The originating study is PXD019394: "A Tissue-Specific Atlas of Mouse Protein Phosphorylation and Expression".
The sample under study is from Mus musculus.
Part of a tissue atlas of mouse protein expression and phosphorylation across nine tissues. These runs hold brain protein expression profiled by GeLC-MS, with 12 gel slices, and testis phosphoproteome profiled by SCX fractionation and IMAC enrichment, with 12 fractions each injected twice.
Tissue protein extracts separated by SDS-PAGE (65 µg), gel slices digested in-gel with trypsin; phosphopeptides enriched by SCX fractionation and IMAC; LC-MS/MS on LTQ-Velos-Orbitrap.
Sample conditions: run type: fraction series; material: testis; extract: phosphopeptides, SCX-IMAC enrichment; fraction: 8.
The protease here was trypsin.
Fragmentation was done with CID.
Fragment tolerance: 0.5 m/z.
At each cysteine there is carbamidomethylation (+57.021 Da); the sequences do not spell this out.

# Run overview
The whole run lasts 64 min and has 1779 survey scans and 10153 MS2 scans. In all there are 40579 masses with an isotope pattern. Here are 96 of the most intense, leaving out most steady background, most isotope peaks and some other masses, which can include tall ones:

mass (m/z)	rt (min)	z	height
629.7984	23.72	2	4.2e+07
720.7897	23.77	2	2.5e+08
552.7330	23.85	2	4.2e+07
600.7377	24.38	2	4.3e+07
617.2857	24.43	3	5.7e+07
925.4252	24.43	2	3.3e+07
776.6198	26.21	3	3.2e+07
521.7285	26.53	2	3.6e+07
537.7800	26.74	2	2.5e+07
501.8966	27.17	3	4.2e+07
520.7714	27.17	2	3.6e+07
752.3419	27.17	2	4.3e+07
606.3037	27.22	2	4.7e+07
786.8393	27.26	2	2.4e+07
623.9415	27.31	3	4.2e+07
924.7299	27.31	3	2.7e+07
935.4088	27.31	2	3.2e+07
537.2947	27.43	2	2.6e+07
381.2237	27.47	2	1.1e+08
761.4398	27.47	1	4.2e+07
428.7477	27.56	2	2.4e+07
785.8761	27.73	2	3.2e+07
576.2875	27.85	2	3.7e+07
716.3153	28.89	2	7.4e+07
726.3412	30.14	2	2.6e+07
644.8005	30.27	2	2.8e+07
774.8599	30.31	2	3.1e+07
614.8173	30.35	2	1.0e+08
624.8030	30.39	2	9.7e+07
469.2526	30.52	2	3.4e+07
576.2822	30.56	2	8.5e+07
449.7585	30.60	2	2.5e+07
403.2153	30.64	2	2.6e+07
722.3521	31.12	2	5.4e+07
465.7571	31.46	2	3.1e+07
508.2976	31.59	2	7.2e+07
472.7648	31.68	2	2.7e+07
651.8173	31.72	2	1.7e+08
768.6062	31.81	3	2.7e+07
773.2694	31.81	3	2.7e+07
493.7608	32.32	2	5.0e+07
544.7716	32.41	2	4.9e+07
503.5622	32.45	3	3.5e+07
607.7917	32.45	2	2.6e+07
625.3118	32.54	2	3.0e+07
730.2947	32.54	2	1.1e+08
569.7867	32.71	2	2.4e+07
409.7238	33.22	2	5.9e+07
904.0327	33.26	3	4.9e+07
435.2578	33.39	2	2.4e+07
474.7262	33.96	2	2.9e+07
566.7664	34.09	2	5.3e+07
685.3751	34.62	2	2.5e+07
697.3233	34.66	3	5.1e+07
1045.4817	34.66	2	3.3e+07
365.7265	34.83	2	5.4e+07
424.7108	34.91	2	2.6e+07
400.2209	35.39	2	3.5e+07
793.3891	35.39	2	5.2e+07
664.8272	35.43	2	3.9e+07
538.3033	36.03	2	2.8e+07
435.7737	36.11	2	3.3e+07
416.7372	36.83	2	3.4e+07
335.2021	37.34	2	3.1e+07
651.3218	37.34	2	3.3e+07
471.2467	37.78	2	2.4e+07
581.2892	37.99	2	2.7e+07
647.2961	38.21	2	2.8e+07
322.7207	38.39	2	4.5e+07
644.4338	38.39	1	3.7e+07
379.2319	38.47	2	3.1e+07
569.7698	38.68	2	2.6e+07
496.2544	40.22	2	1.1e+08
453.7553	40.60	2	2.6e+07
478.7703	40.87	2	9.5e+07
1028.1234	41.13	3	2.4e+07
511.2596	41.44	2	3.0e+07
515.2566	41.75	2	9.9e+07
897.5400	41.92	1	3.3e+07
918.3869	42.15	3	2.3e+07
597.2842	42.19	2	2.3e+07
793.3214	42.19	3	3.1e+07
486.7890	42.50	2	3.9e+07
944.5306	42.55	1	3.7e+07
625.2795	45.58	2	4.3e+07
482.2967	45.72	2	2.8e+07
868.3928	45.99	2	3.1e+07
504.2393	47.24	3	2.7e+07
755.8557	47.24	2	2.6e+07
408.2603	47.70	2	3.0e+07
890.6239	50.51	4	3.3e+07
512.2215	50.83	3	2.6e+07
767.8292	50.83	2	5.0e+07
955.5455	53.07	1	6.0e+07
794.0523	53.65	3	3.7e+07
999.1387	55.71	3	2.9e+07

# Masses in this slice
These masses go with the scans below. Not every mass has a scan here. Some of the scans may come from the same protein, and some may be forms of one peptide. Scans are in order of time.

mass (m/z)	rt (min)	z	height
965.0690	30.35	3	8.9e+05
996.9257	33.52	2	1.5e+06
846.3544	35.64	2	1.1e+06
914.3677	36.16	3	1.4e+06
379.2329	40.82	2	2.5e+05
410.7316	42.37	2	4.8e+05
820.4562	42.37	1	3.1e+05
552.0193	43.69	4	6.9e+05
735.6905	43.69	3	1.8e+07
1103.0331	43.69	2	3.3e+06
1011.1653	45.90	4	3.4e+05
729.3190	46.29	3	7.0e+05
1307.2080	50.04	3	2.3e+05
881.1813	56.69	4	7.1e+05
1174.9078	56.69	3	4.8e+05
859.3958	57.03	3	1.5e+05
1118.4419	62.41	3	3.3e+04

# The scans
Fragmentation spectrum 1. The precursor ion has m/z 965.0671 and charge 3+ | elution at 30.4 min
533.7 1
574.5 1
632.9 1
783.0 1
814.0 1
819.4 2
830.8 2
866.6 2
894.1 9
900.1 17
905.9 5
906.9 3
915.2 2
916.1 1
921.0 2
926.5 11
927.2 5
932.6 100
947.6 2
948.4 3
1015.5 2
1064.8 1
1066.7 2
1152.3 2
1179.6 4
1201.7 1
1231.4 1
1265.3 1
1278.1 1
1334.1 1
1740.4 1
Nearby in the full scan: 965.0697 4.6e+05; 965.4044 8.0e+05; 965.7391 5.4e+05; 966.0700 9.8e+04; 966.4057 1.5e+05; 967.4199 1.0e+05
Peak assignments: 932.6: parent-H3PO4+++ | 1179.6: b22-H3PO4++
Likeliest peptide: [Gln->pyro-Glu]-QRGS[Phospho]ETGSETHESDLAPS[Phospho]DKEAPPPK
Confidence in the match: very low, 20%
Next best: [Gln->pyro-Glu]-QRGS[Phospho]ETGSETHES[Phospho]DLAPSDKEAPPPK [very low, 20%]; [Gln->pyro-Glu]-QRGSETGS[Phospho]ETHESDLAPS[Phospho]DKEAPPPK [very low, 10%]; [Gln->pyro-Glu]-QRGSETGS[Phospho]ETHES[Phospho]DLAPSDKEAPPPK [very low, 5%]
The site of the modification is ambiguous.
From: Protein PRRC2A (Prrc2a, Q7TSC1), if the peptide is right

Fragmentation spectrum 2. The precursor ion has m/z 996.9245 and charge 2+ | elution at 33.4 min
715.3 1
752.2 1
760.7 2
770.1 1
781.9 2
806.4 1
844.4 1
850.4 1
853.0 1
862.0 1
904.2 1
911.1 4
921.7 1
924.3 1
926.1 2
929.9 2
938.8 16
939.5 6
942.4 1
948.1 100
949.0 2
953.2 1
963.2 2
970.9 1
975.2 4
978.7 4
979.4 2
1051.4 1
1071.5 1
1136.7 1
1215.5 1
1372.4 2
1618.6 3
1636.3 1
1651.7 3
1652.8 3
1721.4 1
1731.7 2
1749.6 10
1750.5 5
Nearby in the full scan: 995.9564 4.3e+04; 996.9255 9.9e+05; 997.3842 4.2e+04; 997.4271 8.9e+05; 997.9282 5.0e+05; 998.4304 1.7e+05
Peak assignments: 715.3: b7-H3PO4 | 844.4: b8-H3PO4 | 911.1: y15++ | 948.1: parent-H3PO4++ | 1618.6: b14-H2O | 1651.7: b15-H3PO4 | 1652.8: b15-H3PO4 isotope | 1749.6: b15 | 1750.5: b15 isotope
Likeliest peptide: TASETRS[Phospho]EGSEYEEIPK
Confidence in the match: low, 50%
Next best: TAS[Phospho]ETRSEGSEYEEIPK [very low, 30%]; TASET[Phospho]RSEGSEYEEIPK [very low, 10%]
The site of the modification is ambiguous.
From: Protein PRRC2A (Prrc2a, Q7TSC1)

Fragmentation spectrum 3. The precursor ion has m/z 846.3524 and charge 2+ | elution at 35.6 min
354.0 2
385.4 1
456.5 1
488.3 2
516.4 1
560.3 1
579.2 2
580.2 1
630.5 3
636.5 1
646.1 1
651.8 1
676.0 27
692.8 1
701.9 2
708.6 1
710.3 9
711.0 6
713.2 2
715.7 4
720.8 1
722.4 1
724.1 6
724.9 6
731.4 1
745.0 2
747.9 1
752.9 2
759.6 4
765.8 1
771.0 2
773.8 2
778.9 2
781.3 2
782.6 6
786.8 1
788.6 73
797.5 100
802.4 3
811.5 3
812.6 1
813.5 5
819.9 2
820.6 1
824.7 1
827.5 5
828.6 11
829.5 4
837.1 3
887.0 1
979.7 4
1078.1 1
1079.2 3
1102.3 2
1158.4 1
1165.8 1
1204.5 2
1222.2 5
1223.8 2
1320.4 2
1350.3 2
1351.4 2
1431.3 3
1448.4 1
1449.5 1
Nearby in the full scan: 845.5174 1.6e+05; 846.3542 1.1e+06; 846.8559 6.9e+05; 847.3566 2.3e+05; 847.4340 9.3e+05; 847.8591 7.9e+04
Peak assignments: 676.0: b13-H3PO4++ | 710.3: y13-H3PO4++ | 713.2: b7 | 759.6: y13++ | 797.5: parent-H3PO4++ | 1204.5: y11-H3PO4 | 1320.4: b12
Likeliest peptide: SSSKGS[Phospho]VEEMMSQPK
Confidence in the match: low, 50%
Next best: SSS[Phospho]KGSVEEMMSQPK [very low, 35%]; S[Phospho]SSKGSVEEMMSQPK [very low, 10%]
The site of the modification is ambiguous.
From: Testis-expressed protein 2 (Tex2, Q6ZPJ0)

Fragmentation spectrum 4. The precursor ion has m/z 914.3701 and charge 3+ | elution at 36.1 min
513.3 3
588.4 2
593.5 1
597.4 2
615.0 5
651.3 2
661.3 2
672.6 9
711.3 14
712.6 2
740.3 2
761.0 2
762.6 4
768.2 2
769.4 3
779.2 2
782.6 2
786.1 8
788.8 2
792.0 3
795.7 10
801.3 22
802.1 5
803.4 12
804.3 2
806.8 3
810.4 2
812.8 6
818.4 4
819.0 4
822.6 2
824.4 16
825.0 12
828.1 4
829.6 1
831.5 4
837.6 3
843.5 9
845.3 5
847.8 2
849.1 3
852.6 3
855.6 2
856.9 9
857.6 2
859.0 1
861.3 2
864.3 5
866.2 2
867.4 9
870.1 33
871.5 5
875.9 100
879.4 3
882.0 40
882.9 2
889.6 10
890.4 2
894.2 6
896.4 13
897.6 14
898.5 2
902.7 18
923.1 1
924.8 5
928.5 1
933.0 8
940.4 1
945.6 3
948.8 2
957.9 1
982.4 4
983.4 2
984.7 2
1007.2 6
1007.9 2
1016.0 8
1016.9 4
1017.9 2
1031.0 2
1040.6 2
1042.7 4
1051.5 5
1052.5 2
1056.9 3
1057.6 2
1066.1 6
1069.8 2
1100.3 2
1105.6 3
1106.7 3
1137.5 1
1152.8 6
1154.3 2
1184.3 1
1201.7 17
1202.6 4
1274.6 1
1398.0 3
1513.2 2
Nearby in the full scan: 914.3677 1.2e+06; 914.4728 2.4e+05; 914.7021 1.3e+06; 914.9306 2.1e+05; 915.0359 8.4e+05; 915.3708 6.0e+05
Peak assignments: 672.6: y13++ | 711.3: y7 | 779.2: b8-H3PO4 | 786.1: b15++ | 801.3: y23+++ | 803.4: y15++ | 810.4: y8 | 866.2: b9-H3PO4 | 882.0: parent-H3PO4+++ | 889.6: y17++ | 897.6: y9 | 898.5: y9 isotope | 933.0: y18++ | 982.4: y19++ | 1016.0: b19++ | 1201.7: y23++
Likeliest peptide: ATS[Phospho]PSSS[Phospho]VSGDFDDGHHSVPTPGPSR
Confidence in the match: low, 50%
Next best: ATS[Phospho]PS[Phospho]SSVSGDFDDGHHSVPTPGPSR [very low, 20%]; ATS[Phospho]PSS[Phospho]SVSGDFDDGHHSVPTPGPSR [very low, 10%]; AT[Phospho]SPSSS[Phospho]VSGDFDDGHHSVPTPGPSR [very low, 10%]
The site of the modification is ambiguous.
From: Protein polybromo-1 (Pbrm1, Q8BSQ9)

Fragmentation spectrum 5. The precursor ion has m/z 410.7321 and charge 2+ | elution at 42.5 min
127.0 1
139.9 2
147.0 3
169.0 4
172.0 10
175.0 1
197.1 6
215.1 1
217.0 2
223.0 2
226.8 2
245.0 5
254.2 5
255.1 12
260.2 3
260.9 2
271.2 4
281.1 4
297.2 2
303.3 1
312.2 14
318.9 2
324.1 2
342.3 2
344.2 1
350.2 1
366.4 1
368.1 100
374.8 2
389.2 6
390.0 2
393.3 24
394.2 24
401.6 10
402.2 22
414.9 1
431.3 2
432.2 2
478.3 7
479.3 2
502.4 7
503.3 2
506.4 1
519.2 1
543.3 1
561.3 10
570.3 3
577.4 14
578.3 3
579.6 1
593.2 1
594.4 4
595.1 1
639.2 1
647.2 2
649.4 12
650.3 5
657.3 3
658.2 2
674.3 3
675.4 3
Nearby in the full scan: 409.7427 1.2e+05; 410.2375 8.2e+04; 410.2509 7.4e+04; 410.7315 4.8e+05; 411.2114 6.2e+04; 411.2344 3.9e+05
Peak assignments: 147.0: y1 | 172.0: b2 | 260.2: y2 | 389.2: y3 | 401.6: parent-H2O++ | 432.2: b4 | 502.4: y4 | 503.3: y4 isotope | 561.3: b5 | 649.4: y5 | 650.3: y5 isotope | 657.3: b6-NH3 | 674.3: b6
Likeliest peptide: GNFLEIK
Confidence in the match: very high, 98%
From: Chromodomain-helicase-DNA-binding protein 4 (Chd4, Q6PDQ2)

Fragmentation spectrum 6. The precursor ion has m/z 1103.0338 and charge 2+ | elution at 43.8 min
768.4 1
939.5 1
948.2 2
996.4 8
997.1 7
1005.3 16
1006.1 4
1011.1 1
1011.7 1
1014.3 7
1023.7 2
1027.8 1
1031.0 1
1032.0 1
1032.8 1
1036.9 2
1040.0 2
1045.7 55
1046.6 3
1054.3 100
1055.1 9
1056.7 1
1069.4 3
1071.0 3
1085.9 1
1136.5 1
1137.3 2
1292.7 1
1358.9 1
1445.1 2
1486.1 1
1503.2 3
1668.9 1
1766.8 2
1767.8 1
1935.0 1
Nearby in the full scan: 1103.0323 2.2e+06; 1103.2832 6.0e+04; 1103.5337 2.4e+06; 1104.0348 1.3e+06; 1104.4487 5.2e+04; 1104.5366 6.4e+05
Peak assignments: 996.4: y18-H3PO4++ | 1045.7: y18++ | 1054.3: parent-H3PO4++ | 1069.4: b8 | 1668.9: y16-H3PO4
Likeliest peptide: DRS[Phospho]PS[Phospho]PLRGNVVPSPLPTR
Confidence in the match: high, 85%
From: Calcium-regulated heat stable protein 1 (Carhsp1, Q9CR86)

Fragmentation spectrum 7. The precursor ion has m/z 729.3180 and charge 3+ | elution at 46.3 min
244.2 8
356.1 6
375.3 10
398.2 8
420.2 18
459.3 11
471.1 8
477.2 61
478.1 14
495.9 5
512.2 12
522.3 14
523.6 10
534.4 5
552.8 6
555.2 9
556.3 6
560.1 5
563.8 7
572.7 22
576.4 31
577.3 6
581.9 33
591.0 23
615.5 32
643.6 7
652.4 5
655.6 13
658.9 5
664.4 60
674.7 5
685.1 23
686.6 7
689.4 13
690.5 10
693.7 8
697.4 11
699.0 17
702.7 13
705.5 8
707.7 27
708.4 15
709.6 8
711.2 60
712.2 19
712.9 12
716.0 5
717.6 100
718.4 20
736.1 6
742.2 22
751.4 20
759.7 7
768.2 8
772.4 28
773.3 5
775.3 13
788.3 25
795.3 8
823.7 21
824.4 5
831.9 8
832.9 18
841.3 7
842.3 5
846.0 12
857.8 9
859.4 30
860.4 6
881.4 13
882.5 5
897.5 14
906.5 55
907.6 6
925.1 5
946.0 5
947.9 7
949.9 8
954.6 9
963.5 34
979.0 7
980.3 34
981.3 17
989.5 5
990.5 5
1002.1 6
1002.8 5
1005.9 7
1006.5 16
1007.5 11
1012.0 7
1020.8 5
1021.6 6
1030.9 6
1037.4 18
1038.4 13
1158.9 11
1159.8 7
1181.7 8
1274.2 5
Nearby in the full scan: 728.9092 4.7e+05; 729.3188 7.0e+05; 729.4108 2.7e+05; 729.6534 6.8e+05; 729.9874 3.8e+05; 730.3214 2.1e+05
Peak assignments: 375.3: y3 | 398.2: b4-H3PO4 | 512.2: b10++ | 522.3: y4 | 555.2: b11++ | 591.0: b12++ | 615.5: b13-H3PO4++ | 658.9: b14-H3PO4++ | 664.4: b13++ | 685.1: y5 | 705.5: y13++ | 707.7: b14++ | 751.4: b15++ | 772.4: y6 | 773.3: y6 isotope | 832.9: b16++ | 841.3: y7-H2O | 846.0: y16++ | 859.4: y7 | 860.4: y7 isotope | 897.5: b17-H2O++ | 906.5: b17++ | 954.6: b18-H2O++ | 963.5: b18++ | 980.3: y19-H3PO4++ | 1006.5: y8 | 1007.5: y8 isotope
Likeliest peptide: KGET[Phospho]PPSGTSSAFSSYFNNK
Confidence in the match: moderate, 75%
Next best: KGETPPSGT[Phospho]SSAFSSYFNNK [very low, 5%]; KGETPPSGTS[Phospho]SAFSSYFNNK [very low, 5%]
The site of the modification is ambiguous.
From: Disabled homolog 2 (Dab2, P98078)

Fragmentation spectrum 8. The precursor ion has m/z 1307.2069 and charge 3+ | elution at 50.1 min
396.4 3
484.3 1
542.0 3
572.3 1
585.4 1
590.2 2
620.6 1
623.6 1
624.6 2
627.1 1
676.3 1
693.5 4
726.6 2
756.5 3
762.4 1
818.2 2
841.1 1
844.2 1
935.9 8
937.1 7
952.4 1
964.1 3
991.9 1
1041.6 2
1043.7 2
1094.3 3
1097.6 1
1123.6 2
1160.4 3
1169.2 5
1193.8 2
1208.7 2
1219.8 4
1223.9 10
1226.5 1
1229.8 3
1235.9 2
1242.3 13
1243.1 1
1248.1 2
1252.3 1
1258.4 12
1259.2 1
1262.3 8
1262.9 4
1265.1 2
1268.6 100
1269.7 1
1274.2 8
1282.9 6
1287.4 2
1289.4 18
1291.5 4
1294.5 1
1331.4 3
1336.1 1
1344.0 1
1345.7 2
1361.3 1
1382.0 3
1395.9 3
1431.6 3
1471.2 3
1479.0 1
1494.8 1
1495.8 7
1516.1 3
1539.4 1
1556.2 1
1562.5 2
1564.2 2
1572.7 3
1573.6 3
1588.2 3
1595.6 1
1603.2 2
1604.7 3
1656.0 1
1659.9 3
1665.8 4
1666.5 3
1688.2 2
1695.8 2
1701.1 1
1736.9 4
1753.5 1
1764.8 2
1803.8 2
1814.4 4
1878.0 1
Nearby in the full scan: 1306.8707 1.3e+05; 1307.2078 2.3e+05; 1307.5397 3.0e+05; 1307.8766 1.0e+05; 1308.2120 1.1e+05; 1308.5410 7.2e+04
Peak assignments: 693.5: y6 | 935.9: y16++ | 1229.8: b23-H3PO4++ | 1258.4: b34+++ or y34-NH3+++ | 1274.2: parent-H3PO4+++ | 1345.7: y12-H2O | 1562.5: b15 | 1572.7: y27++ | 1588.2: y28-H3PO4++ | 1604.7: b29-H2O++ | 1665.8: y29++ | 1736.9: b31-H2O++
Likeliest peptide: ELGDSSGEGPEFVEEEEEVALRS[Phospho]DS[Phospho]EGSDYTPGKK as its M+1 isotope
Confidence in the match: low, 40%
Next best: ELGDSSGEGPEFVEEEEEVALRS[Phospho]DSEGSDYT[Phospho]PGKK as its M+1 isotope [very low, 15%]; ELGDSSGEGPEFVEEEEEVALRS[Phospho]DSEGS[Phospho]DYTPGKK as its M+1 isotope [very low, 15%]; ELGDSSGEGPEFVEEEEEVALRSDS[Phospho]EGSDYT[Phospho]PGKK as its M+1 isotope [very low, 5%]
The site of the modification is ambiguous.
From: Chromodomain-helicase-DNA-binding protein 4 (Chd4, Q6PDQ2), if the peptide is right

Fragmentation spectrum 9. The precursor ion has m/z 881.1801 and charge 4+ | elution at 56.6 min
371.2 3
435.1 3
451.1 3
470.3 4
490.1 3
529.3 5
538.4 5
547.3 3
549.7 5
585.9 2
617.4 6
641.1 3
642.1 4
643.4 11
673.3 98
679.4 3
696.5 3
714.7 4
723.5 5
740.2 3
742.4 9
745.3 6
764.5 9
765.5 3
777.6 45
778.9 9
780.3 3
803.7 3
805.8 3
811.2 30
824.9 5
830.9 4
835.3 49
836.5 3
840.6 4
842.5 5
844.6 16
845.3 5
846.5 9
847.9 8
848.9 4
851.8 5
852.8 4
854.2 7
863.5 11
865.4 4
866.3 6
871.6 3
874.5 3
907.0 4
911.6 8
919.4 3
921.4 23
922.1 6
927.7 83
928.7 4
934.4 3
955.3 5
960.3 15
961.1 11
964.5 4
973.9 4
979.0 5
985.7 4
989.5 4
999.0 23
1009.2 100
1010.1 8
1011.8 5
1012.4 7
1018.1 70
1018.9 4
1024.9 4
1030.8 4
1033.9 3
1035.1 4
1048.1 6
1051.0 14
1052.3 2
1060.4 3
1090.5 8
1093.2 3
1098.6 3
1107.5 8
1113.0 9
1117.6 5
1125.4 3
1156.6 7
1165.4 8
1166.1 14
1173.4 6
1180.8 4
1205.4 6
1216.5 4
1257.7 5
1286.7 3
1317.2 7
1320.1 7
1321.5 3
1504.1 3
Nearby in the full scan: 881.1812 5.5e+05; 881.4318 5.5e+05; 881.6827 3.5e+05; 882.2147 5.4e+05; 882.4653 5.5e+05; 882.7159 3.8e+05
Peak assignments: 371.2: b3 | 470.3: b4 | 643.4: y11++ | 673.3: y17+++ | 777.6: y20+++ or y13++ | 811.2: y21+++ | 911.6: y16-H3PO4++ | 919.4: y8 | 927.7: y24+++ or b17++ | 960.3: y17-H3PO4++ or y16++ | 989.5: b9 | 999.0: y26+++ | 1009.2: y17++ | 1018.1: y27+++ | 1035.1: b19++ | 1051.0: y28+++ | 1090.5: b10 | 1113.0: y29+++ | 1165.4: y20++
Likeliest peptide: LAWVGDVFTTTPTDPRPLTS[Phospho]PLRQAADEEEK as its M+1 isotope
Confidence in the match: moderate, 75%
Next best: LAWVGDVFTTTPTDPRPLT[Phospho]SPLRQ[Deamidated]AADEEEK [very low, 10%]
From: Protein PRRC2A (Prrc2a, Q7TSC1)

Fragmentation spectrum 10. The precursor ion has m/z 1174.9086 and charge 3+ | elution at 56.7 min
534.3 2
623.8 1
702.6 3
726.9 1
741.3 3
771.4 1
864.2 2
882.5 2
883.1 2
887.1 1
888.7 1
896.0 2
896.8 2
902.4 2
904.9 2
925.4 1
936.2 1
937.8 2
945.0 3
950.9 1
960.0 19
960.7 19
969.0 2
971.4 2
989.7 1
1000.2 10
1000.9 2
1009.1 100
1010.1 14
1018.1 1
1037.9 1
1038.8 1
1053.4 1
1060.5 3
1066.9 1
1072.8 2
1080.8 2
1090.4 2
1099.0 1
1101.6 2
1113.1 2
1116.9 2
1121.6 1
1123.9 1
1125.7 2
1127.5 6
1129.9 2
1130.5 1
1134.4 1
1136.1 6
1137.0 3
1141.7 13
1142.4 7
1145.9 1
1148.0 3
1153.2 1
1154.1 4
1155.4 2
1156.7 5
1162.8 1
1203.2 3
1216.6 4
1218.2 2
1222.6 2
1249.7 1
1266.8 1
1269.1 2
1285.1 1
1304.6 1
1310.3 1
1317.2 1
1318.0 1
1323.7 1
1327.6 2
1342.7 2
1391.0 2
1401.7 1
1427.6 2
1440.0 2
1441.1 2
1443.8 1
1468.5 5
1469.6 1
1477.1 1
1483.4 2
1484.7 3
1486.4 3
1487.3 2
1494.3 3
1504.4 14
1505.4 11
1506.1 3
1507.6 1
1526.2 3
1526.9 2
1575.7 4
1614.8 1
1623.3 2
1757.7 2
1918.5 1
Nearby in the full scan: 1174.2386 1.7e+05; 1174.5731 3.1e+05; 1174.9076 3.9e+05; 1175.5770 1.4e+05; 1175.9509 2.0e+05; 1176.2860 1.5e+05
Peak assignments: 534.3: y4 | 741.3: b7 | 960.0: y17-H3PO4++ | 960.7: y16++ or y25+++ | 1000.2: y17-H2O++ | 1009.1: y17++ | 1141.7: parent-H3PO4+++ | 1156.7: y20-H2O++ | 1494.3: b27++ | 1504.4: b14 | 1505.4: b14 isotope | 1526.2: y27++ | 1575.7: y28++ | 1623.3: b29++
Likeliest peptide: LAWVGDVFTTTPTDPRPLTS[Phospho]PLRQAADEEEK as its M+2 isotope
Confidence in the match: high, 95%
From: Protein PRRC2A (Prrc2a, Q7TSC1)

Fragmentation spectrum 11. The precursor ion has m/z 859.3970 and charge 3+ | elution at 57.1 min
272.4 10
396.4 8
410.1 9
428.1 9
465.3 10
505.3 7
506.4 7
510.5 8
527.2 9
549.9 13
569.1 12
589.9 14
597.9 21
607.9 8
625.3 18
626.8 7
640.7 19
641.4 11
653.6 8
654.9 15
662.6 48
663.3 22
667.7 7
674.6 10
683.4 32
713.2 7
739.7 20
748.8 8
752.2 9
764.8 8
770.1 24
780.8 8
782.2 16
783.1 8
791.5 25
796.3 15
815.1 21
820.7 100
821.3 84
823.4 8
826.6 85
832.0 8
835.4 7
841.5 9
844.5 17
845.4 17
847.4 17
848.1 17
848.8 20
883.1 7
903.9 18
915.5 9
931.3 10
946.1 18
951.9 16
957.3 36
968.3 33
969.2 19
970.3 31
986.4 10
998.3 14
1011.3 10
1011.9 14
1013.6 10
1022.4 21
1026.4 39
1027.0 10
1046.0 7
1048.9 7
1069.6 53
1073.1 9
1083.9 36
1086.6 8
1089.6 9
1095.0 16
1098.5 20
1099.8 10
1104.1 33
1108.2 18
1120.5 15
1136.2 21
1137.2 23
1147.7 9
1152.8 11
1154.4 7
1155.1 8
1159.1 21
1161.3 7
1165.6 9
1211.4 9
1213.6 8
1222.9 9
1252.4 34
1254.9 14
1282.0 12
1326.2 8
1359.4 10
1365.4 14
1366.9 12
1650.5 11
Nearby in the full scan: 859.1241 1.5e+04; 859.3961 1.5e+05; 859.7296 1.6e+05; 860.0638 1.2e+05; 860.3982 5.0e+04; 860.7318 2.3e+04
Peak assignments: 428.1: y4-H3PO4 or b7++ | 549.9: b9++ | 626.8: y10++ | 662.6: b11++ | 683.4: y11++ | 739.7: y12++ | 752.2: y6-H2O | 770.1: y6 | 780.8: b13-H2O++ | 796.3: y13++ | 826.6: parent-H3PO4+++ | 847.4: b14++ | 883.1: y7 | 903.9: b15++ | 968.3: b16++ | 998.3: y8 | 1026.4: b17++ | 1069.6: b18++ | 1098.5: b9 | 1104.1: y18++ or b19-H3PO4++ | 1152.8: b20-H3PO4++ or b19++ | 1154.4: y10-H3PO4 | 1211.4: b10 | 1252.4: y10 | 1365.4: y11
Likeliest peptide: LKQQQLDMLILSS[Phospho]DLEDSS[Phospho]PR
Confidence in the match: low, 55%
Next best: LKQQQLDMLILS[Phospho]SDLEDSS[Phospho]PR [very low, 25%]; LKQQQLDMLILSS[Phospho]DLEDS[Phospho]SPR [very low, 10%]; LKQQQLDMLILS[Phospho]SDLEDS[Phospho]SPR [very low, 5%]
The site of the modification is ambiguous.
From: Caspase recruitment domain-containing protein 9 (Card9, A2AIV8)

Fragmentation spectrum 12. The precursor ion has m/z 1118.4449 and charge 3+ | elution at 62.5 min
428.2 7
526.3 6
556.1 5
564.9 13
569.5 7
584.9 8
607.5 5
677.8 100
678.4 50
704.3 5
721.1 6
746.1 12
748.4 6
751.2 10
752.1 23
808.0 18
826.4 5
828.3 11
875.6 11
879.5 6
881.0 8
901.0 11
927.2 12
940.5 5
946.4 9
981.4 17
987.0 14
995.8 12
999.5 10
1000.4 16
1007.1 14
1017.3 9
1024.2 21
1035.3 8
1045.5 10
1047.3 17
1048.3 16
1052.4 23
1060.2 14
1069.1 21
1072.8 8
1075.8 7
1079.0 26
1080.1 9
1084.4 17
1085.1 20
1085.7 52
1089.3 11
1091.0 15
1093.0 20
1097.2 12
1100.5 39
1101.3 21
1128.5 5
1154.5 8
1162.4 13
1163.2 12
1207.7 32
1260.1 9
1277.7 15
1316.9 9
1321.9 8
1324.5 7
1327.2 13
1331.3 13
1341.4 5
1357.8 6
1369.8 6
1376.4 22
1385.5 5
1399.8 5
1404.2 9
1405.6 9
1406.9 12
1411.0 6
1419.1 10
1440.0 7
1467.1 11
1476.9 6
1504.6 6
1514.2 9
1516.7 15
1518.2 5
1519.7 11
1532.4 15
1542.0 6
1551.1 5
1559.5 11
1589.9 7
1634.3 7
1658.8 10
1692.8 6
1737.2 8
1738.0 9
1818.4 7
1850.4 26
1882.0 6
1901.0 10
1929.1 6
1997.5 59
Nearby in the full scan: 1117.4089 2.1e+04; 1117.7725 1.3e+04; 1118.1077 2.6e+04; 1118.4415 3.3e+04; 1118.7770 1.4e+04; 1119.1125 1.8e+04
Peak assignments: 564.9: y9++ | 677.8: y11++ | 751.2: y12++ | 808.0: y13++ | 828.3: y6-NH3 | 901.0: y15++ | 999.5: b17++ or y8 | 1079.0: b9 | 1080.1: b9 isotope | 1085.1: parent-H3PO4+++ | 1327.2: b23++ | 1737.2: b15 | 1738.0: b15 isotope | 1850.4: b16 | 1997.5: b17
Likeliest peptide: GNVETS[Phospho]S[Phospho]EDEDDLADLFPEEPGFEHAWR as its M+2 isotope
Confidence in the match: low, 40%
Next best: GNVET[Phospho]SS[Phospho]EDEDDLADLFPEEPGFEHAWR as its M+2 isotope [very low, 25%]; GNVET[Phospho]S[Phospho]SEDEDDLADLFPEEPGFEHAWR as its M+2 isotope [very low, 25%]
The site of the modification is ambiguous.
From: ESF1 homolog (Esf1, Q3V1V3)

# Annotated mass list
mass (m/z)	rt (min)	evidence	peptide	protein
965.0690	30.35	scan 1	[Gln->pyro-Glu]-QRGS[Phospho]ETGSETHESDLAPS[Phospho]DKEAPPPK (only a guess)	Prrc2a, if the peptide is right
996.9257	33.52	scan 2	TASETRS[Phospho]EGSEYEEIPK (site uncertain)	Prrc2a
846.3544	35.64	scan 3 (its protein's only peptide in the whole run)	SSSKGS[Phospho]VEEMMSQPK (site uncertain)	Tex2 (rests on one peptide)
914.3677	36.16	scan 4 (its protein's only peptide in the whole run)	ATS[Phospho]PSSS[Phospho]VSGDFDDGHHSVPTPGPSR (site uncertain)	Pbrm1 (rests on one peptide)
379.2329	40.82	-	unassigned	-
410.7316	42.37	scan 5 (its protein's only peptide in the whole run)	GNFLEIK	Chd4 (rests on one peptide)
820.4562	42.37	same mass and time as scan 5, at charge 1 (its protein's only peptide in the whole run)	GNFLEIK	Chd4 (rests on one peptide)
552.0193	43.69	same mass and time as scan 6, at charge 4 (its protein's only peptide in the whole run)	DRS[Phospho]PS[Phospho]PLRGNVVPSPLPTR	Carhsp1 (rests on one peptide)
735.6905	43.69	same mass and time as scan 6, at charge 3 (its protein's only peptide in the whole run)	DRS[Phospho]PS[Phospho]PLRGNVVPSPLPTR	Carhsp1 (rests on one peptide)
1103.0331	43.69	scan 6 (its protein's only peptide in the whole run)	DRS[Phospho]PS[Phospho]PLRGNVVPSPLPTR	Carhsp1 (rests on one peptide)
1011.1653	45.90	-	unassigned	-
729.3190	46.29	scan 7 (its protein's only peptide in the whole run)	KGET[Phospho]PPSGTSSAFSSYFNNK (site uncertain)	Dab2 (rests on one peptide)
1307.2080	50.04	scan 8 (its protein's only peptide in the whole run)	ELGDSSGEGPEFVEEEEEVALRS[Phospho]DS[Phospho]EGSDYTPGKK as its M+1 isotope (only a guess)	Chd4, if the peptide is right (rests on one peptide)
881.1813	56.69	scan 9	LAWVGDVFTTTPTDPRPLTS[Phospho]PLRQAADEEEK as its M+1 isotope (modification uncertain)	Prrc2a
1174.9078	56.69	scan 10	LAWVGDVFTTTPTDPRPLTS[Phospho]PLRQAADEEEK as its M+2 isotope	Prrc2a
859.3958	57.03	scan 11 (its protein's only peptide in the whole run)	LKQQQLDMLILSS[Phospho]DLEDSS[Phospho]PR (site uncertain)	Card9 (rests on one peptide)
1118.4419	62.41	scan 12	GNVETS[Phospho]S[Phospho]EDEDDLADLFPEEPGFEHAWR as its M+2 isotope (site uncertain)	Esf1

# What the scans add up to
- Scans 2, 9 and 10: 2 peptides of Protein PRRC2A (Prrc2a, Q7TSC1). These scans cover residues 789-819 and 1081-1097 of its 2158 residues. Scan 1 may belong here too.